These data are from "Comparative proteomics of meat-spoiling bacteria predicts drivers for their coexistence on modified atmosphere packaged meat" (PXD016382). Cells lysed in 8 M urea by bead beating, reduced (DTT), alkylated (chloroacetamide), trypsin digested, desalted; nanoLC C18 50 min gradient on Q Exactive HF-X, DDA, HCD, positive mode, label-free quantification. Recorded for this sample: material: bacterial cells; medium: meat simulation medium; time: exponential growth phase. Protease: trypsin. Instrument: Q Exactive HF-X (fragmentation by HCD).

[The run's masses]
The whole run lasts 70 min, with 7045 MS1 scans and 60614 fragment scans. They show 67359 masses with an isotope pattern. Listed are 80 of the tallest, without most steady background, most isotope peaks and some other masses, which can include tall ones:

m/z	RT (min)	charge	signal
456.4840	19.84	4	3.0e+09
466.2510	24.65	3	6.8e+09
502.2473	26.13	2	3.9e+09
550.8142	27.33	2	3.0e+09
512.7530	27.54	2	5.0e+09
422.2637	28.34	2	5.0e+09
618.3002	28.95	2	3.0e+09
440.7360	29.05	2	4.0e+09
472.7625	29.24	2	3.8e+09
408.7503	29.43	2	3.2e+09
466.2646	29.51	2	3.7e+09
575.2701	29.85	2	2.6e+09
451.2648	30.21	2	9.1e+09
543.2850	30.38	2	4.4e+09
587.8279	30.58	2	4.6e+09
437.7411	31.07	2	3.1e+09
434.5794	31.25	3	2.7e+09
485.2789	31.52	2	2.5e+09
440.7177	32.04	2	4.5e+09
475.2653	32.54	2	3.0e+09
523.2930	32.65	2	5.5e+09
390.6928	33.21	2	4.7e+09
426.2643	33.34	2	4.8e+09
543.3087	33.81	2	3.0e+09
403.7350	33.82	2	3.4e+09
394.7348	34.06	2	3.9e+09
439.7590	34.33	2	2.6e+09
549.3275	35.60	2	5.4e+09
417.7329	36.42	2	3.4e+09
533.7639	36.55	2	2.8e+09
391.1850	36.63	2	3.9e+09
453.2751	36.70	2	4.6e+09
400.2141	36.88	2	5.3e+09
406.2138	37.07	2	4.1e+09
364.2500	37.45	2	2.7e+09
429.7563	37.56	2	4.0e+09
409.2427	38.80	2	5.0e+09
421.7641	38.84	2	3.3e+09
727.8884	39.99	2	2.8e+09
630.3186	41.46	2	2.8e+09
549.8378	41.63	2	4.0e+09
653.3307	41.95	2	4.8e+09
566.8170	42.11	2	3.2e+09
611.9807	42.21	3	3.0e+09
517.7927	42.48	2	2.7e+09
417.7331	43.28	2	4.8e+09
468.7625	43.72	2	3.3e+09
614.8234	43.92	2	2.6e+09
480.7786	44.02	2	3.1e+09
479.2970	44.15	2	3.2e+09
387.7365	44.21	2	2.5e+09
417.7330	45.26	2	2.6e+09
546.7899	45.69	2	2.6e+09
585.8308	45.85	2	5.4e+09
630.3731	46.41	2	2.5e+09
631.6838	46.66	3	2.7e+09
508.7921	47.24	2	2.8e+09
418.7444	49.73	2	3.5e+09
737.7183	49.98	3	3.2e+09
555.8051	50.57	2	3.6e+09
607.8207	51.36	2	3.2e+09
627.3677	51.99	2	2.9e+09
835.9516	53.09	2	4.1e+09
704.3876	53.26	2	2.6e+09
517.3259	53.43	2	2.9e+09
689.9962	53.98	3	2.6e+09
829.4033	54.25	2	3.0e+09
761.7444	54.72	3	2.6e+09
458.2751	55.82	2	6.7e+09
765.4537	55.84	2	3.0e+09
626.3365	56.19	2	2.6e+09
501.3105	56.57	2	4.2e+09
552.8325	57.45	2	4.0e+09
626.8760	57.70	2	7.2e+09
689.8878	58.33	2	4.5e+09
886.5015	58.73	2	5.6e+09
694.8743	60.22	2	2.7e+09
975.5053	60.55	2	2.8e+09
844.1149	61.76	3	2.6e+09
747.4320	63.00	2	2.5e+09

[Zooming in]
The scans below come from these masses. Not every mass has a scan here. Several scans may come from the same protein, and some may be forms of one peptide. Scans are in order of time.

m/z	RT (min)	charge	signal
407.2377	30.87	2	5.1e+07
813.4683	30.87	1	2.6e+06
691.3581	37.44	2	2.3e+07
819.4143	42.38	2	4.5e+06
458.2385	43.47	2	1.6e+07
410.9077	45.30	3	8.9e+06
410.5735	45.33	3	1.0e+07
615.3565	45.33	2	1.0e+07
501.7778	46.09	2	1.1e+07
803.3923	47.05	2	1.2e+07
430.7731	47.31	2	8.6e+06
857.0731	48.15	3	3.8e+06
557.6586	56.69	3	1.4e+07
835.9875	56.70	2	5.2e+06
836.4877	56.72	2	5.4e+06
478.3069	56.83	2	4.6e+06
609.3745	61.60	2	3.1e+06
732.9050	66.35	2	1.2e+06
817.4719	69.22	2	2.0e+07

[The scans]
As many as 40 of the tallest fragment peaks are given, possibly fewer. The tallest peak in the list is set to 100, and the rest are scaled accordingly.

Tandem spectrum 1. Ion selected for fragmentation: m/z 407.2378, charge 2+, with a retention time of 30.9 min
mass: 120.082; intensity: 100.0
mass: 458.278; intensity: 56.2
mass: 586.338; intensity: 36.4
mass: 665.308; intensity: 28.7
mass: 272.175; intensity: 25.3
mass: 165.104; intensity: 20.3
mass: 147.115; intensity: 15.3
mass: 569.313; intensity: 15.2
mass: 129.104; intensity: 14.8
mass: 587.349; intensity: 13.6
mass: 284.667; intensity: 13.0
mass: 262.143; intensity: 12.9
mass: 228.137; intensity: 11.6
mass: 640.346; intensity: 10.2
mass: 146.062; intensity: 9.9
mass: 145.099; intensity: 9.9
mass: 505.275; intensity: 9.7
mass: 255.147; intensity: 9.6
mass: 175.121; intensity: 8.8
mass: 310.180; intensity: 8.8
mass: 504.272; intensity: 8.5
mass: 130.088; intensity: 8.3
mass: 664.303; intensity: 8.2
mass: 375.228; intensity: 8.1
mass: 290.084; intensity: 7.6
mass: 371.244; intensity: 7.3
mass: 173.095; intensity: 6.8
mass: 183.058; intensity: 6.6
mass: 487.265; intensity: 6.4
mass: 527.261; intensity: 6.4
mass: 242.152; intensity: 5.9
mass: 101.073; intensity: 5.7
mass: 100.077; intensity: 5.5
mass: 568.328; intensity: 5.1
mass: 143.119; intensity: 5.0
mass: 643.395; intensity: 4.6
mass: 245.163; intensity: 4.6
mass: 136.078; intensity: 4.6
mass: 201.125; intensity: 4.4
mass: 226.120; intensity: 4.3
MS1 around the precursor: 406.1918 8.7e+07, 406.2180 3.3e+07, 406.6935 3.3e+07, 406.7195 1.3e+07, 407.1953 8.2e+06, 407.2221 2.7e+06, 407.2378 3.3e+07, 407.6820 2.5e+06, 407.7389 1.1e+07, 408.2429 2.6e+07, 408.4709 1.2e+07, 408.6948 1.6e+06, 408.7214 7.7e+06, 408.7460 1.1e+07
Fragment ions: {"Q immonium": 101.073, "y1": 175.121, "b3": 228.137, "y2-NH3": 255.147, "y2": 272.175, "y5-H2O^2+": 284.667, "y3": 371.244, "y4": 458.278, "y5-H2O": 568.328, "y5-NH3": 569.313, "y5": 586.338}
Candidate: GGLQSVPR
How sure: very high, 99%

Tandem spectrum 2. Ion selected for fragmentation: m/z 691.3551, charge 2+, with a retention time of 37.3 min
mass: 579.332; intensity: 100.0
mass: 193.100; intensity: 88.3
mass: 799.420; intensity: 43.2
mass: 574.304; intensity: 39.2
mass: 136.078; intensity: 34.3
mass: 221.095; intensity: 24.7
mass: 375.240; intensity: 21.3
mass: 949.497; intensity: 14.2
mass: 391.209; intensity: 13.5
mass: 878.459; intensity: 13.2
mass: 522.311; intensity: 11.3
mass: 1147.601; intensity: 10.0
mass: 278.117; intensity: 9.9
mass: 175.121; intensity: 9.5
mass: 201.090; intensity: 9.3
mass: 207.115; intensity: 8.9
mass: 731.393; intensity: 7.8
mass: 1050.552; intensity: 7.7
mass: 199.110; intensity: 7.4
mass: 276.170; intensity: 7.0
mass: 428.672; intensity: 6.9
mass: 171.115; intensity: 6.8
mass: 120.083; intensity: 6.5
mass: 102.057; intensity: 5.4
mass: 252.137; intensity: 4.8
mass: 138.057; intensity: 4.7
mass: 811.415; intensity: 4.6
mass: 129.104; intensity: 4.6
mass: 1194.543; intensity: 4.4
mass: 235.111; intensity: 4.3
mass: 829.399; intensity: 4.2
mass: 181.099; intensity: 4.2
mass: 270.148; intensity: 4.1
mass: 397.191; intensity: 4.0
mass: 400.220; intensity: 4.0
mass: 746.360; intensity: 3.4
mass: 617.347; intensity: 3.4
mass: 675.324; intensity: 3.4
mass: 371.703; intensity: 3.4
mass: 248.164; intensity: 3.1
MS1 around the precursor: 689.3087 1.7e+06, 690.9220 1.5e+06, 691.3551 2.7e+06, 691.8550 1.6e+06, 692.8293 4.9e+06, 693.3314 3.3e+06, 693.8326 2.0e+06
Fragment ions: {"F immonium": 120.083, "Y immonium": 136.078, "y1": 175.121, "a2": 207.115, "b2": 235.111, "internal APT-H2O": 252.137, "internal APT": 270.148, "y3": 375.240, "y10^2+": 574.304, "y5": 617.347, "y6": 731.393, "y7": 878.459, "y8": 949.497, "y9": 1050.552, "y10": 1147.601}
Candidate: YAPTAFNNQTVR
How sure: very high, 99%

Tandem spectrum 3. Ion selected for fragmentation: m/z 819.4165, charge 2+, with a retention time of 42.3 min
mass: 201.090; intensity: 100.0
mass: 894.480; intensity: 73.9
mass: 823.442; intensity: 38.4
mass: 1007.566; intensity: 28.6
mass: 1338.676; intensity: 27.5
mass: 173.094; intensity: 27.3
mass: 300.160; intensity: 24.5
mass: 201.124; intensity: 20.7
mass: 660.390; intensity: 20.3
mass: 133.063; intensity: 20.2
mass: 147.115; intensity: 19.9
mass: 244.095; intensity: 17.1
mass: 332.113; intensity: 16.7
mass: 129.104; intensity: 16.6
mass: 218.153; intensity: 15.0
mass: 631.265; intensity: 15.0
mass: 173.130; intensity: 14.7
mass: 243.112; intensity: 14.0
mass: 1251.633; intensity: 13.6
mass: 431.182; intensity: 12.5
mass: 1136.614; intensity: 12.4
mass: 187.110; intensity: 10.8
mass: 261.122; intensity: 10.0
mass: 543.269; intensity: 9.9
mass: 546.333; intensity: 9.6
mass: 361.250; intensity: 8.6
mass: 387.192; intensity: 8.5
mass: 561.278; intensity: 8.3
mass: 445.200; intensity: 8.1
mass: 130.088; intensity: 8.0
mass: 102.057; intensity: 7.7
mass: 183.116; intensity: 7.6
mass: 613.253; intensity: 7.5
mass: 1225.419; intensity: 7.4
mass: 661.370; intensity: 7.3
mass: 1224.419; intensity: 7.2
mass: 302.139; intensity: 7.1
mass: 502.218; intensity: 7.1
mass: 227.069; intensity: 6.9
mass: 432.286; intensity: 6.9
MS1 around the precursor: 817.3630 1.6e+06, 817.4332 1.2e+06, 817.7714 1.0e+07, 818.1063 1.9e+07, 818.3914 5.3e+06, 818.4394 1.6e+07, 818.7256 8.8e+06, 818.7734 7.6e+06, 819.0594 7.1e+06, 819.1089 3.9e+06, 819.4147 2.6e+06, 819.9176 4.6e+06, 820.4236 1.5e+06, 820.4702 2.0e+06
Fragment ions: {"E immonium": 102.057, "y1-H2O": 129.104, "y1-NH3": 130.088, "y1": 147.115, "a2": 173.094, "internal VS": 187.110, "b2": 201.090, "y2-NH3": 201.124, "y2": 218.153, "b3": 300.160, "internal VSD": 302.139, "internal SDE": 332.113, "b4": 387.192, "internal EVSD": 431.182, "y4": 432.286, "internal SDEI": 445.200, "b5": 502.218, "y5": 546.333, "b6-H2O": 613.253, "b6": 631.265, "y7": 823.442, "y8": 894.480, "y9": 1007.566, "y10": 1136.614, "y11": 1251.633, "y12": 1338.676}
Candidate: AEVSDEIAYNNTLAK
How sure: very high, 99%

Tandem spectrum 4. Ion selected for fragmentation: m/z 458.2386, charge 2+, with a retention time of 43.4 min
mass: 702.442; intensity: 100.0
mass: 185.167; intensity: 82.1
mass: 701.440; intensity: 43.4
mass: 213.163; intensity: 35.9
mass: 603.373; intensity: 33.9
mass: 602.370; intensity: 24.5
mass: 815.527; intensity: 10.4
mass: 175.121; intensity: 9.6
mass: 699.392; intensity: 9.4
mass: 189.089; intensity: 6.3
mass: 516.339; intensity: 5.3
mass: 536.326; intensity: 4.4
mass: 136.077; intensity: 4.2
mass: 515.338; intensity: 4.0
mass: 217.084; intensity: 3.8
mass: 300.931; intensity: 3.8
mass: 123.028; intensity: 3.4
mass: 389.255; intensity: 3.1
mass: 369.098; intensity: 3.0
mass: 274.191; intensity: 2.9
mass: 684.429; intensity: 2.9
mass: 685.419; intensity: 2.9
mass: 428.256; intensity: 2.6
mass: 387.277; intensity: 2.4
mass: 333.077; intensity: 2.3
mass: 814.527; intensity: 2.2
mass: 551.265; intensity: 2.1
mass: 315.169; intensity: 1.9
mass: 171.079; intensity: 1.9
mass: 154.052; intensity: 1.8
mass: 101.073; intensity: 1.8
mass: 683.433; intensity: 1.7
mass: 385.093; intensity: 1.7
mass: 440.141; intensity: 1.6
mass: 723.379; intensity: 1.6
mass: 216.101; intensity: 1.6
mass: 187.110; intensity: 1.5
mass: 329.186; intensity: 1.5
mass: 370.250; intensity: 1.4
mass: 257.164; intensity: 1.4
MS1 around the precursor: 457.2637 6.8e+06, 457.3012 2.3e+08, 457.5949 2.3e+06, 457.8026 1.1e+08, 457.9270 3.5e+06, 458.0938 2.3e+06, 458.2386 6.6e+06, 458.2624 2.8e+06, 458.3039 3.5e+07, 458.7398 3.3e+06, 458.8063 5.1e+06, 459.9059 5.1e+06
Fragment ions: {"Y immonium": 136.077, "y1": 175.121, "a2": 189.089, "b2": 217.084, "y3": 389.255, "y4": 536.326, "y5": 699.392}
Candidate: SEYFTIR
How sure: high, 90%

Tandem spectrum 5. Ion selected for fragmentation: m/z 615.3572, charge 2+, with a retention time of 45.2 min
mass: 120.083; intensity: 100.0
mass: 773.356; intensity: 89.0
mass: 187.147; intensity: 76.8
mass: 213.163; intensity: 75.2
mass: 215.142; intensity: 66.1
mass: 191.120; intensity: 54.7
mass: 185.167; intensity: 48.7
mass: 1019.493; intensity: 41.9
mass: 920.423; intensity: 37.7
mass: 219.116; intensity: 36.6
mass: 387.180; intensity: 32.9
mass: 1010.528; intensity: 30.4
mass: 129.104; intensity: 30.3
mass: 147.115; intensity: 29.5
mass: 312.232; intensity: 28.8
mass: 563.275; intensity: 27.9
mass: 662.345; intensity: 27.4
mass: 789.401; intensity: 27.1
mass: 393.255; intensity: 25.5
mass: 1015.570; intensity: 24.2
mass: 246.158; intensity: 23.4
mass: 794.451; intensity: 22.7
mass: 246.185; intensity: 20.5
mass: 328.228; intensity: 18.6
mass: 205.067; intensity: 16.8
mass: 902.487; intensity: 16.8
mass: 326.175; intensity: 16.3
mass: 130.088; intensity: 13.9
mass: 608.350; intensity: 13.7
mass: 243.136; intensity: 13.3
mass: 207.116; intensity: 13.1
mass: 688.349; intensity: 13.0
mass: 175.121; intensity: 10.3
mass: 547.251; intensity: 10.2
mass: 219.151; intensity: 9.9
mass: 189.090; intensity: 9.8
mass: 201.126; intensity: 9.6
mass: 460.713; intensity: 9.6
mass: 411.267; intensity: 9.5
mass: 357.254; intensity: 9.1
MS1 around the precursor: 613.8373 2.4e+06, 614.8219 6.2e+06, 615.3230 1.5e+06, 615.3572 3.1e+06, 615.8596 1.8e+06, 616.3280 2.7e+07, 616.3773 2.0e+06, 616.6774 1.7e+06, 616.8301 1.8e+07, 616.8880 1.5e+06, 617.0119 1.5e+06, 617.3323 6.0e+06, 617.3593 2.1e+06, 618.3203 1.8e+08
Fragment ions: {"F immonium": 120.083, "y1-H2O": 129.104, "y1-NH3": 130.088, "y1": 147.115, "a2": 187.147, "b2": 215.142, "b3": 328.228, "y6": 688.349, "y7": 789.401, "y8": 902.487, "y9": 1015.570}
Candidate: TILLTGAFHEK
How sure: very high, 99%
Likely co-fragmented peptide: VIVFPEGEDAR, 2+, precursor 616.33. Ions: y1 175.121, b2 213.163, y2 246.158, b3 312.232, y5 547.251, y7 773.356, y8 920.423, y9 1019.493

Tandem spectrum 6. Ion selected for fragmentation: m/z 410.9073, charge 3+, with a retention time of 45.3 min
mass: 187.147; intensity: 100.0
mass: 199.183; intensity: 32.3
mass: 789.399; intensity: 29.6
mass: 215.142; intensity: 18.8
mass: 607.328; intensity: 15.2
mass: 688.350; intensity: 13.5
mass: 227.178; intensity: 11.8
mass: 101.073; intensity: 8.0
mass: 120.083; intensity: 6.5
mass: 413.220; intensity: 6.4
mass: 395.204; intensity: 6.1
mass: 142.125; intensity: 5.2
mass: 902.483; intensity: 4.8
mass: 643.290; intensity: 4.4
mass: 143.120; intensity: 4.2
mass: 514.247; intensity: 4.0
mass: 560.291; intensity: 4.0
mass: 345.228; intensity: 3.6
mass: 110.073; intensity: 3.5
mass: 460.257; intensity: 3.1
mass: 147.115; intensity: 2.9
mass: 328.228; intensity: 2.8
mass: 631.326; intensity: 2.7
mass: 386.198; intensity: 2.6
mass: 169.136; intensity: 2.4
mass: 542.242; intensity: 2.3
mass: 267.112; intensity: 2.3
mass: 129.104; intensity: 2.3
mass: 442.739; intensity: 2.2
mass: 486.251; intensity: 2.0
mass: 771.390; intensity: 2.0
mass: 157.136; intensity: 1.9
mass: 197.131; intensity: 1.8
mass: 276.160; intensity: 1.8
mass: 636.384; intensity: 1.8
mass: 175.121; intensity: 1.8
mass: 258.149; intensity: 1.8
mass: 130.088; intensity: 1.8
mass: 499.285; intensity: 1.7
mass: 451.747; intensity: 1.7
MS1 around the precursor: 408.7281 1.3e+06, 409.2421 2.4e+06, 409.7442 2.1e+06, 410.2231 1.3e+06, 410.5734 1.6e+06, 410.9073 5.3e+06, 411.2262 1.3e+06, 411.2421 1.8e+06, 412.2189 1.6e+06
Fragment ions: {"H immonium": 110.073, "F immonium": 120.083, "y1-H2O": 129.104, "y1-NH3": 130.088, "y1": 147.115, "a2": 187.147, "b2-H2O": 197.131, "internal IL-CO": 199.183, "b2": 215.142, "internal IL": 227.178, "y2-H2O": 258.149, "internal HE": 267.112, "y2": 276.160, "b3": 328.228, "y7-H2O^2+": 386.198, "y7^2+": 395.204, "y3": 413.220, "y8-H2O^2+": 442.739, "y8^2+": 451.747, "y9-H2O^2+": 499.285, "y4": 560.291, "y5": 631.326, "y6": 688.350, "y7-H2O": 771.390, "y7": 789.399, "y8": 902.483}
Candidate: TILLTGAFHEK selected as M+1
How sure: very high, 99%

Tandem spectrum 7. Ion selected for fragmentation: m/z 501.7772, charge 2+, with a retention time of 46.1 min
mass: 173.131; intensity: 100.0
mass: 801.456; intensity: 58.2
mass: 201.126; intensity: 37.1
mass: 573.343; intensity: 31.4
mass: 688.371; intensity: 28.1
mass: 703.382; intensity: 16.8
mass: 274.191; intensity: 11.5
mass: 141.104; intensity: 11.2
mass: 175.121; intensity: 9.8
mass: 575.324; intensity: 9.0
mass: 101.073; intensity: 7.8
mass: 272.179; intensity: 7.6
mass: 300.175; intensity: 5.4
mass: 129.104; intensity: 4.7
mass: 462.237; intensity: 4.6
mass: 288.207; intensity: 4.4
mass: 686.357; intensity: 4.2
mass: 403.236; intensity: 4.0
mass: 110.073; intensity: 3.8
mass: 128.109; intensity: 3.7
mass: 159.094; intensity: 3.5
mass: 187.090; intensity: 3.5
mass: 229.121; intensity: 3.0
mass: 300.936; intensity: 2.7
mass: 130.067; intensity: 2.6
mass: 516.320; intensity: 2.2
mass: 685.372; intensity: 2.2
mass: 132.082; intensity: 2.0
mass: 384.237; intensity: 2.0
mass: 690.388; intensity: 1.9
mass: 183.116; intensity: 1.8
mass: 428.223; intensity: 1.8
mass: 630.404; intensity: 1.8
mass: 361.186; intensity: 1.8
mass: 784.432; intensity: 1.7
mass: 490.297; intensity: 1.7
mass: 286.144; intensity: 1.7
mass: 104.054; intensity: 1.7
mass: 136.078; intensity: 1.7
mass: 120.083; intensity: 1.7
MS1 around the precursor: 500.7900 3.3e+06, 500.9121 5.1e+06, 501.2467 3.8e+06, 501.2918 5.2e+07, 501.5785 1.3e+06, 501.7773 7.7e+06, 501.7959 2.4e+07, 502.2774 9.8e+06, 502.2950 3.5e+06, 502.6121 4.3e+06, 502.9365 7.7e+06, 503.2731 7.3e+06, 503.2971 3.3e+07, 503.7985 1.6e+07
Fragment ions: {"Q immonium": 101.073, "W immonium": 159.094, "y1": 175.121, "a2": 272.179, "b2": 300.175, "y3": 361.186, "y4": 462.237, "y5": 575.324, "y6-H2O": 685.372, "y6-NH3": 686.357, "y6": 703.382}
Candidate: LWQLTADR
How sure: very high, 99%
Likely co-fragmented peptide: TVLDGIEVR, 2+, precursor 501.29. Ions: b2 201.126, y2 274.191, y3 403.236, y4 516.320, y5 573.343, y6 688.371, y7 801.456

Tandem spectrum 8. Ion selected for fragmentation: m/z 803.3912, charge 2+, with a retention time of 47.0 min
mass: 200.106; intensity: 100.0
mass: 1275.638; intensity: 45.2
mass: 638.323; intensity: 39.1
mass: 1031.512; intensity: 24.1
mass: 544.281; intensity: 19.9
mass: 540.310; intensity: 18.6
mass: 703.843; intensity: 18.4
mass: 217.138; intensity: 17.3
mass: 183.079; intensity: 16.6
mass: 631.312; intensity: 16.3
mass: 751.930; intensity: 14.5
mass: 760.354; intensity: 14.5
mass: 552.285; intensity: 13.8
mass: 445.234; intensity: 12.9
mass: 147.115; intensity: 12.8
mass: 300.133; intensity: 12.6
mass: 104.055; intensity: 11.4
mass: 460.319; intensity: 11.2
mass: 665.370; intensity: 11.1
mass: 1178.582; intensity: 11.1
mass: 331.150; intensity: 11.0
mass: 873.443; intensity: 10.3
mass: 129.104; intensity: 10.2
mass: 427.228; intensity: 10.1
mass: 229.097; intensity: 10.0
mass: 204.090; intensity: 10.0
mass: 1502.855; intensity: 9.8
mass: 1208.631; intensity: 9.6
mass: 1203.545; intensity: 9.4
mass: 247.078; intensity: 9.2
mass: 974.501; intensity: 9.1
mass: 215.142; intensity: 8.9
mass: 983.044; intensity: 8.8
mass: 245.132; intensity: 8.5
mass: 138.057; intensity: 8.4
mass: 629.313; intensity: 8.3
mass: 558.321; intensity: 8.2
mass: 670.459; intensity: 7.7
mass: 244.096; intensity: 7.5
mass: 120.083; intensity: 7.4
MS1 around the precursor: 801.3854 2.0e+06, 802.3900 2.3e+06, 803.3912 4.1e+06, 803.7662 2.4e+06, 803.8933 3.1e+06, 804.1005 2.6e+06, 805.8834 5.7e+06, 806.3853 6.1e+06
Fragment ions: {"M immonium": 104.055, "F immonium": 120.083, "y1-H2O": 129.104, "y1": 147.115, "b2-NH3": 183.079, "b2": 200.106, "internal TI": 215.142, "internal PF-CO": 217.138, "internal PF": 245.132, "b3": 331.150, "y5": 544.281, "y12-H2O^2+": 629.313, "y6": 631.312, "y12^2+": 638.323, "y13^2+": 703.843, "y7": 760.354, "y8": 873.443, "y9": 974.501, "y10": 1031.512, "y11": 1178.582, "y12": 1275.638}
Candidate: AQMPFGTIESPANDK
How sure: very high, 99%

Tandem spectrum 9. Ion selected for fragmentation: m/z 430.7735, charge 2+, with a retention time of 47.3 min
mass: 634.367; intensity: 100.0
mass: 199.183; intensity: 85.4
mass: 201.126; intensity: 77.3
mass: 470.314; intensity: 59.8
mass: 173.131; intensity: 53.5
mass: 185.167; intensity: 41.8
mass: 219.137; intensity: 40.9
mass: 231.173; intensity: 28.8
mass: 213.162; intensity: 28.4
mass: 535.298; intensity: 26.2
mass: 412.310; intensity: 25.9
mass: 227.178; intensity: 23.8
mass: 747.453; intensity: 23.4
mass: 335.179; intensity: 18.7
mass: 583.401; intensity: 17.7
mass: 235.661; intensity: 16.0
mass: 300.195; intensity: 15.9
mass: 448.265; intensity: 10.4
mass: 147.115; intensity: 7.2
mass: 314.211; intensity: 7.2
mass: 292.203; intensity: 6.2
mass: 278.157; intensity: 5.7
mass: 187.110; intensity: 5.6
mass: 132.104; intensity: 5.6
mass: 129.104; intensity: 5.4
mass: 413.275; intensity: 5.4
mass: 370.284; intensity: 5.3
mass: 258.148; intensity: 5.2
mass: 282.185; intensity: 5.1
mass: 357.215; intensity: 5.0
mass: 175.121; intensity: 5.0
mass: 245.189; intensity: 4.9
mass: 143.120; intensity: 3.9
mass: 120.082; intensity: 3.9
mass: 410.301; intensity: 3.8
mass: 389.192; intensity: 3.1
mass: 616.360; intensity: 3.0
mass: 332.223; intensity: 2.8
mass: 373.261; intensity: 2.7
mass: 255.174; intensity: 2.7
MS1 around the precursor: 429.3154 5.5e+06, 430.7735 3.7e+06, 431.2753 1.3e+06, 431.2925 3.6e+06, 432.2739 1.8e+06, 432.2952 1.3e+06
Fragment ions: {"y1-H2O": 129.104, "y1": 147.115, "a2": 199.183, "b2": 227.178, "internal SLG": 258.148, "y2": 278.157, "internal IVS-H2O": 282.185, "internal IVS": 300.195, "y3": 335.179, "internal VSLG": 357.215, "internal SLGM": 389.192, "y4": 448.265, "y5": 535.298, "y6-H2O": 616.360, "y6": 634.367, "y7": 747.453}
Candidate: IIVSLGMK
How sure: very high, 99%

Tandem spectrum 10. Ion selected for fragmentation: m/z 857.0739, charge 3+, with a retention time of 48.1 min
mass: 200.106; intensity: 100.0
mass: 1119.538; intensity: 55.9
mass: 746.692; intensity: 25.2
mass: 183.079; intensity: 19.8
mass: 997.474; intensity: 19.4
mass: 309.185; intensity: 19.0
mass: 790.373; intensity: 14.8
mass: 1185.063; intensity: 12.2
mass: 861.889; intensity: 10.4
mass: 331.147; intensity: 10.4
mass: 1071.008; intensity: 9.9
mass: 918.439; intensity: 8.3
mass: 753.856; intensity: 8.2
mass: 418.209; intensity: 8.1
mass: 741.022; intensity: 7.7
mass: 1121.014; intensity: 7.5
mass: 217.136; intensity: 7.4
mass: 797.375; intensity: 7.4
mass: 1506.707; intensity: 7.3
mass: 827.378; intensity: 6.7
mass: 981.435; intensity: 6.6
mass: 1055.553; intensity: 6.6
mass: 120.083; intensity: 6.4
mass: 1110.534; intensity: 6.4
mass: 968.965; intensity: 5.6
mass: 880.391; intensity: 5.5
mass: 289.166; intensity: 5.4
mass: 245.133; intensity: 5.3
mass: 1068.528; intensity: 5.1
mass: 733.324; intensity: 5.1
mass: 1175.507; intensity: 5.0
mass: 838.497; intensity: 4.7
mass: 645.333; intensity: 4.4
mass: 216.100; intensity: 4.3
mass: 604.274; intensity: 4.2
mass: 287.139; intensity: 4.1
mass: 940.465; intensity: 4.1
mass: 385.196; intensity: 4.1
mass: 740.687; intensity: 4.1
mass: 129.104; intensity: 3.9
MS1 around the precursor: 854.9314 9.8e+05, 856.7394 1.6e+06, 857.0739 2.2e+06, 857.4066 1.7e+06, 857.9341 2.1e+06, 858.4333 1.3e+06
Fragment ions: {"F immonium": 120.083, "b2-NH3": 183.079, "b2": 200.106, "internal PF-CO": 217.136, "internal PF": 245.133, "y2": 289.166, "b3": 331.147, "y3": 418.209, "y5": 604.274, "internal PFGTIE": 645.333, "y6": 733.324, "y20^3+": 746.692, "y13^2+": 753.856, "y21^3+": 790.373, "y14^2+": 797.375, "y15^2+": 861.889, "y7": 880.391, "b17^2+": 918.439, "y17^2+": 968.965, "y8": 981.435, "y18^2+": 997.474, "y19^2+": 1071.008, "y20-H2O^2+": 1110.534, "y20^2+": 1119.538, "y21^2+": 1185.063, "y13": 1506.707}
Candidate: AQMPFGTIESPANDKTFEADENR selected as M+1
How sure: very high, 99%

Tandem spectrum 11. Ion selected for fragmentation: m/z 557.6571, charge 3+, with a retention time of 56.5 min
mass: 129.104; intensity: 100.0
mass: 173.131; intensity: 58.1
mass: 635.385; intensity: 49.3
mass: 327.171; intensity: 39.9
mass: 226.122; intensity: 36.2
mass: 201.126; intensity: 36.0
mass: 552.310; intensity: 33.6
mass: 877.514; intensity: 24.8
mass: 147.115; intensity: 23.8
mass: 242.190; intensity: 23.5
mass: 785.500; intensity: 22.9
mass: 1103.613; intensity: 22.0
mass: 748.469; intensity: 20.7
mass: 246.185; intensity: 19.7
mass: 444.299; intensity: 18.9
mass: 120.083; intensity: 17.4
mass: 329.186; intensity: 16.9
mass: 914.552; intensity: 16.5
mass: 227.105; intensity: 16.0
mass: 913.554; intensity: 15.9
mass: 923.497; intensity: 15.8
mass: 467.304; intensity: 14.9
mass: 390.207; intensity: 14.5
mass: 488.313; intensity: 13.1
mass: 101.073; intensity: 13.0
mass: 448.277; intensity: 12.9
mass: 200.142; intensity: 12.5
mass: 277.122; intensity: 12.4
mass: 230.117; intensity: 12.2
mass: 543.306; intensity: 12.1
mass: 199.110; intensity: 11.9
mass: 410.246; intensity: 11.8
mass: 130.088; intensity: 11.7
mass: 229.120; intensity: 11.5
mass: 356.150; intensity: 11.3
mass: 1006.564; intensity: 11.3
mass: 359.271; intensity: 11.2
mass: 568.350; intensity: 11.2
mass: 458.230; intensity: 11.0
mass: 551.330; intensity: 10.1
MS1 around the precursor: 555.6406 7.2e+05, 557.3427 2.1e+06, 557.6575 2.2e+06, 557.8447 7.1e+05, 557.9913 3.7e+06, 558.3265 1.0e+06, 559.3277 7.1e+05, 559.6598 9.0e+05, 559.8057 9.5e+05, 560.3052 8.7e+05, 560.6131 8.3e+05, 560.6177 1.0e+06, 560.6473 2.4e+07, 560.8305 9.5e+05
Fragment ions: {"Q immonium": 101.073, "F immonium": 120.083, "y1-H2O": 129.104, "y1-NH3": 130.088, "y1": 147.115, "b2": 242.190, "y2": 246.185, "internal PQT": 327.171, "internal PEE": 356.150, "y3": 359.271, "internal EIF": 390.207, "b4": 467.304, "y4": 488.313, "y9-H2O^2+": 543.306, "b5-NH3": 551.330, "y9^2+": 552.310, "b5": 568.350, "y5": 635.385, "y6": 748.469, "y7": 877.514, "b8": 923.497, "y8": 1006.564, "y9": 1103.613}
Candidate: KIPQTPEEIFEIVK
How sure: very high, 99%

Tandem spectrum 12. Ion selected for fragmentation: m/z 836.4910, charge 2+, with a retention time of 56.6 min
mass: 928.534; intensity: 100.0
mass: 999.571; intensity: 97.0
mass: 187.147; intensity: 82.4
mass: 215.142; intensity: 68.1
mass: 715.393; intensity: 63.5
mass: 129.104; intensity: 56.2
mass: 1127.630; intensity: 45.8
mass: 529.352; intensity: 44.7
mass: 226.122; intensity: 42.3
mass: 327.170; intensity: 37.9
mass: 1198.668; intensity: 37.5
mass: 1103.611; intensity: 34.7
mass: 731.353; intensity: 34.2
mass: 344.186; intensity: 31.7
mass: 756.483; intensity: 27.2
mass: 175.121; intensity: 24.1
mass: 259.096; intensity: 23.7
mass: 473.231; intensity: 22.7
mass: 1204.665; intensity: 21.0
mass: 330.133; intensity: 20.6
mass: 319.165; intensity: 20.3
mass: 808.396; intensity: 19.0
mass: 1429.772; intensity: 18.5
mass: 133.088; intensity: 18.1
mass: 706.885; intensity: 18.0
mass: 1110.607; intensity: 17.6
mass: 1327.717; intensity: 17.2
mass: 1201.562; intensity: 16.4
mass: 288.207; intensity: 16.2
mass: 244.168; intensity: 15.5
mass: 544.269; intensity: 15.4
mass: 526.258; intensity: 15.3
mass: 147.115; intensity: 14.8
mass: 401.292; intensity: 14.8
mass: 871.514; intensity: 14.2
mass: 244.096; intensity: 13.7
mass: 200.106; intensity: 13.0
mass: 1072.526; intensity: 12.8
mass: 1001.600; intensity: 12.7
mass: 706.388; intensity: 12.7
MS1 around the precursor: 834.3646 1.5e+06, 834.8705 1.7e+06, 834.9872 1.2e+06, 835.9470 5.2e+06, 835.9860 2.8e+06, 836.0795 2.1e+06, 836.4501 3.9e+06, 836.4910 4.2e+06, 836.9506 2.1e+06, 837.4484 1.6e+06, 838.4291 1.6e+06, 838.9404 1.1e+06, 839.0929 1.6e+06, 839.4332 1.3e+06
Fragment ions: {"y1-H2O": 129.104, "y1": 147.115, "y12-H2O^2+": 706.388, "y12-NH3^2+": 706.885, "y12^2+": 715.393, "y9": 1103.611, "y10": 1204.665, "y12": 1429.772}
Candidate: KIPQTPEEIFEIVK selected as M+1
How sure: moderate, 70%

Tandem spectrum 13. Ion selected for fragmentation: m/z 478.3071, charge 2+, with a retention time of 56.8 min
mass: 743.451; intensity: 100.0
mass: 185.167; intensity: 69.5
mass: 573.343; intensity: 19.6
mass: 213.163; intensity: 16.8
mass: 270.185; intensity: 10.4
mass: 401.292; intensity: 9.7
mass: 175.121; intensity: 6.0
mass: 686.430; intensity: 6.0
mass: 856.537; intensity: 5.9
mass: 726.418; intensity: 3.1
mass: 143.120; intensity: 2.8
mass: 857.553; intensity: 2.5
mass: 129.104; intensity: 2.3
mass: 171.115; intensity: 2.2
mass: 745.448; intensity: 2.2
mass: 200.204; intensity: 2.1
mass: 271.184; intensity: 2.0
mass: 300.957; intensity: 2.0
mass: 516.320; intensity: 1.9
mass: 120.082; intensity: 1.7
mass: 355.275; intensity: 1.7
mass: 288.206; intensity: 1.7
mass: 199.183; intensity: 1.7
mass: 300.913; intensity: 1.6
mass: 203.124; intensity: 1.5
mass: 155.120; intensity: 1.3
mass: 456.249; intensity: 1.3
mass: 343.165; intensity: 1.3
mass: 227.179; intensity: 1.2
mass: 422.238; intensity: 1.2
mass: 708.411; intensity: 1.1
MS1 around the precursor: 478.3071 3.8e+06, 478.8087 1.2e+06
Fragment ions: {"internal IG-CO": 143.120, "internal IG": 171.115, "y1": 175.121, "a2": 185.167, "internal IL-CO": 199.183, "b2": 213.163, "internal IL": 227.179, "b3": 270.185, "y2": 288.206, "internal GLGD": 343.165, "y3": 401.292, "y4": 516.320, "y5": 573.343, "y6": 686.430, "y7-NH3": 726.418, "y7": 743.451, "y8": 856.537}
Candidate: VIGLGDILR
How sure: very high, 99%

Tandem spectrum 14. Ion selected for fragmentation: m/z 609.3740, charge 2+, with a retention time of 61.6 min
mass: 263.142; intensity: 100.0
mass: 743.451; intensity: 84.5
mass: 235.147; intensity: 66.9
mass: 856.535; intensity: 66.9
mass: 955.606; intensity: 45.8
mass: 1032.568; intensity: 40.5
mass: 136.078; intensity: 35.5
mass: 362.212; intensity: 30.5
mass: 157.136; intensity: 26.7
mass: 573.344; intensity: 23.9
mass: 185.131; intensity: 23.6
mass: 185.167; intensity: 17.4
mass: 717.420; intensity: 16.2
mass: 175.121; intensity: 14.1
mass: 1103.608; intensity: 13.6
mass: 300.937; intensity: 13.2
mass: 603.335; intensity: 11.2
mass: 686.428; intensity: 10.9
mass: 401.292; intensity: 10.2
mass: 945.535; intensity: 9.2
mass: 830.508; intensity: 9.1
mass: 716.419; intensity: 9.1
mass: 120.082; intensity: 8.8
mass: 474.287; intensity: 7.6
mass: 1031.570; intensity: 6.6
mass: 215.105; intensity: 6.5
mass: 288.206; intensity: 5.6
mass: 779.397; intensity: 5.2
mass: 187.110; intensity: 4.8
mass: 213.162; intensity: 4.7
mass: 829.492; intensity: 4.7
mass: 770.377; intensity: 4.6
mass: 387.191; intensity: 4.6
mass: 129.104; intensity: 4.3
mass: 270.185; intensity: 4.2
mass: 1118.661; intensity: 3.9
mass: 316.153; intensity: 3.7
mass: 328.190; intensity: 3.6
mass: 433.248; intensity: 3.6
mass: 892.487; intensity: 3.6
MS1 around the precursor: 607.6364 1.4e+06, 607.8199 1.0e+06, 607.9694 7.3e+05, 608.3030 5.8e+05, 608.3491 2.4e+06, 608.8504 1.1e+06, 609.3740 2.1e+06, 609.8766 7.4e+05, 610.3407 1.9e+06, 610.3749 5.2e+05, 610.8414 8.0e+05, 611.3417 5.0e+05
Compared with scan 13, this peptide measures about 262.13 Da heavier. Shared peaks include scan 13's y1, y2, y3, y5, y6, y7 and y8.
Fragment ions: {"Y immonium": 136.078, "y1": 175.121, "internal VI-CO": 185.167, "internal VI": 213.162, "a2": 235.147, "b2": 263.142, "internal VIG": 270.185, "y2": 288.206, "b3": 362.212, "y3": 401.292, "internal YVIG": 433.248, "y5": 573.344, "y6": 686.428, "y7": 743.451, "y8": 856.535, "y9": 955.606, "y10": 1118.661}
Candidate: VYVIGLGDILR
How sure: very high, 99%

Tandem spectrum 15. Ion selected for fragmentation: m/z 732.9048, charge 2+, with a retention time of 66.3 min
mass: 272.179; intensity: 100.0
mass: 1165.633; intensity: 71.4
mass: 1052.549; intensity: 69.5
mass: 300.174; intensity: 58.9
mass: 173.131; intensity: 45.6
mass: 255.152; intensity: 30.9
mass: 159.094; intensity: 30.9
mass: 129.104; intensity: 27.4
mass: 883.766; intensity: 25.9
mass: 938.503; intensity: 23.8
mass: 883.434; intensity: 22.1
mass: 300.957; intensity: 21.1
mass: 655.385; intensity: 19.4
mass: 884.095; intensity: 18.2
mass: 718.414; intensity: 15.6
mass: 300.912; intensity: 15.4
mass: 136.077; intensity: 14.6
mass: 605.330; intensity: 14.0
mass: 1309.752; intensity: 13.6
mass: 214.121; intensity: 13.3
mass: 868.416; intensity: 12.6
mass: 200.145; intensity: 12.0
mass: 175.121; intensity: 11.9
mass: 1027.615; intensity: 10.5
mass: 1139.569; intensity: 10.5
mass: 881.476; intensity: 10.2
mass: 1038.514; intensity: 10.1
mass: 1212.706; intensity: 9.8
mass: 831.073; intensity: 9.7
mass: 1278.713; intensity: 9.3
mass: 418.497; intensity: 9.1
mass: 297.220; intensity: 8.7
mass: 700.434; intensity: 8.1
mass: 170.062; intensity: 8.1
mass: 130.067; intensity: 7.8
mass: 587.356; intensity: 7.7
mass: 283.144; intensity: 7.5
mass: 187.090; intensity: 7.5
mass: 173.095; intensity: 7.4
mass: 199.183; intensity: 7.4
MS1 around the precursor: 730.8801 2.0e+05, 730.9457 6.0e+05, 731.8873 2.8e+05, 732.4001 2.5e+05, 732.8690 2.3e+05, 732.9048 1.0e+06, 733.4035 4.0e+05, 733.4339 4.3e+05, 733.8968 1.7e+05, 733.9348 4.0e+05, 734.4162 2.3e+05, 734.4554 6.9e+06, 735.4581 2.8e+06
Fragment ions: {"Y immonium": 136.077, "W immonium": 159.094, "y1": 175.121, "a2": 272.179, "b2": 300.174, "y4": 605.330, "y5": 718.414, "y6": 881.476, "y7": 938.503, "y8": 1052.549, "y9": 1165.633, "y10": 1278.713}
Candidate: WLINGYIWIMR
How sure: very high, 99%

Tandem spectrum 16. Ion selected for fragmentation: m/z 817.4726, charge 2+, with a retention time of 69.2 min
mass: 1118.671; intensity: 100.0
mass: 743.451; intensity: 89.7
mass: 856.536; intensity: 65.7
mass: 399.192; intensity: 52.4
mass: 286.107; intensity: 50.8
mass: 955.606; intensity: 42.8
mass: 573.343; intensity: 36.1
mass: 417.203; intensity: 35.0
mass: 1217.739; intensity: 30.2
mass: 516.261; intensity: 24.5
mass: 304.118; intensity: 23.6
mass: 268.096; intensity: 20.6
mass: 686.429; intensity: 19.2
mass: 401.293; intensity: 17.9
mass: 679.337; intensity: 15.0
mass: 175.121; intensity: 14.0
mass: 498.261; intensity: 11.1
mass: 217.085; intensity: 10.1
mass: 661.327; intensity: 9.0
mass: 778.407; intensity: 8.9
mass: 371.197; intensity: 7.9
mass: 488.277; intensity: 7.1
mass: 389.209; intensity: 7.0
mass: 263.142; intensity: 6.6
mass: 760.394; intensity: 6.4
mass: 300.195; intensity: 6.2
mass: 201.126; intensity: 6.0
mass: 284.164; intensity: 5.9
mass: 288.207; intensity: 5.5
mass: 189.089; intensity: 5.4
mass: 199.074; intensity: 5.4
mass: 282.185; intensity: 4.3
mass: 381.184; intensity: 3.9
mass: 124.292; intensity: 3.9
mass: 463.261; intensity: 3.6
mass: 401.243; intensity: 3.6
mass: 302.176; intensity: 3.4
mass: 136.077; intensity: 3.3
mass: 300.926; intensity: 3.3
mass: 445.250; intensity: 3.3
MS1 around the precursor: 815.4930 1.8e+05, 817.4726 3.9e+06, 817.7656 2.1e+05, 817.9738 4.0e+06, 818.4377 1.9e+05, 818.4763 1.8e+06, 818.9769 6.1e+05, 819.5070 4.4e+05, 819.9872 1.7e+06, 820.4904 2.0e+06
Against scan 14, the neutral mass is about 416.20 Da heavier. Shared peaks include that scan's y2, y3, y5, y6, y7, y8, y9 and y10. Moved by the same mass: that scan's b2 to 679.337 (b6 here), b3 to 778.407 (b7 here).
Fragment ions: {"Y immonium": 136.077, "y1": 175.121, "a2": 189.089, "b2-H2O": 199.074, "internal SL": 201.126, "b2": 217.085, "internal VY": 263.142, "internal SLV-H2O": 282.185, "internal TSL-H2O": 284.164, "b3-H2O": 286.107, "y2": 288.207, "internal SLV": 300.195, "internal TSL": 302.176, "b3": 304.118, "a4": 389.209, "b4-H2O": 399.192, "internal TSLV": 401.243, "y3": 401.293, "b4": 417.203, "internal SLVY": 463.261, "b5-H2O": 498.261, "y5": 573.343, "b6-H2O": 661.327, "b6": 679.337, "y6": 686.429, "y7": 743.451, "b7-H2O": 760.394, "b7": 778.407, "y8": 856.536, "y9": 955.606, "y10": 1118.671, "y11": 1217.739}
Candidate: DTSLVYVIGLGDILR
How sure: very high, 99%

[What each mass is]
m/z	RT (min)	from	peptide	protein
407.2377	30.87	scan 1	GGLQSVPR	ABC transporter membrane-spanning permease-glutamine transport (A0A9Q3T079)
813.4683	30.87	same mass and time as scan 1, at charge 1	GGLQSVPR	ABC transporter membrane-spanning permease-glutamine transport (A0A9Q3T079)
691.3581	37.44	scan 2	YAPTAFNNQTVR	Nitroreductase family protein (A0A9Q3XVZ4)
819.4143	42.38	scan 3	AEVSDEIAYNNTLAK	Nitroreductase family protein (A0A9Q3XVZ4)
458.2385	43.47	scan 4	SEYFTIR	ABC transporter membrane-spanning permease-glutamine transport (A0A9Q3T079)
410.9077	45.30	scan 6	TILLTGAFHEK selected as M+1	Nitroreductase family protein (A0A9Q3XVZ4)
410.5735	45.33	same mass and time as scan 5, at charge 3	TILLTGAFHEK	Nitroreductase family protein (A0A9Q3XVZ4)
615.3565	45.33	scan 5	TILLTGAFHEK	Nitroreductase family protein (A0A9Q3XVZ4)
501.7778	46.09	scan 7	LWQLTADR	Nitroreductase family protein (A0A9Q3XVZ4)
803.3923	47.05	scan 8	AQMPFGTIESPANDK	Nitroreductase family protein (A0A9Q3XVZ4)
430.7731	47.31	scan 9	IIVSLGMK	ABC transporter membrane-spanning permease-glutamine transport (A0A9Q3T079)
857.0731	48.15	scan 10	AQMPFGTIESPANDKTFEADENR selected as M+1	Nitroreductase family protein (A0A9Q3XVZ4)
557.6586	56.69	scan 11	KIPQTPEEIFEIVK	Nitroreductase family protein (A0A9Q3XVZ4)
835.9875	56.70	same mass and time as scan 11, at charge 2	KIPQTPEEIFEIVK	Nitroreductase family protein (A0A9Q3XVZ4)
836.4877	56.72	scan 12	KIPQTPEEIFEIVK selected as M+1 (uncertain)	Nitroreductase family protein (A0A9Q3XVZ4), if the peptide is right
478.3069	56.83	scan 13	VIGLGDILR	ABC transporter membrane-spanning permease-glutamine transport (A0A9Q3T079)
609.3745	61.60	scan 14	VYVIGLGDILR	ABC transporter membrane-spanning permease-glutamine transport (A0A9Q3T079)
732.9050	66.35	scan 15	WLINGYIWIMR	ABC transporter membrane-spanning permease-glutamine transport (A0A9Q3T079)
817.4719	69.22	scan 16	DTSLVYVIGLGDILR	ABC transporter membrane-spanning permease-glutamine transport (A0A9Q3T079)

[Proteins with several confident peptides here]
- Scans 1, 4, 9, 13, 14, 15 and 16: 7 peptides of ABC transporter membrane-spanning permease-glutamine transport (C122C_0480, A0A9Q3T079). These scans cover residues 34-59, 105-112 and 155-169 of its 213 residues.
- Scans 2, 3, 5, 6, 7, 8, 10 and 11: 7 peptides of Nitroreductase family protein (C122C_0548, A0A9Q3XVZ4). These scans cover residues 19-32, 37-67, 70-84 and 172-194 of its 200 residues. Scan 12 may belong here too.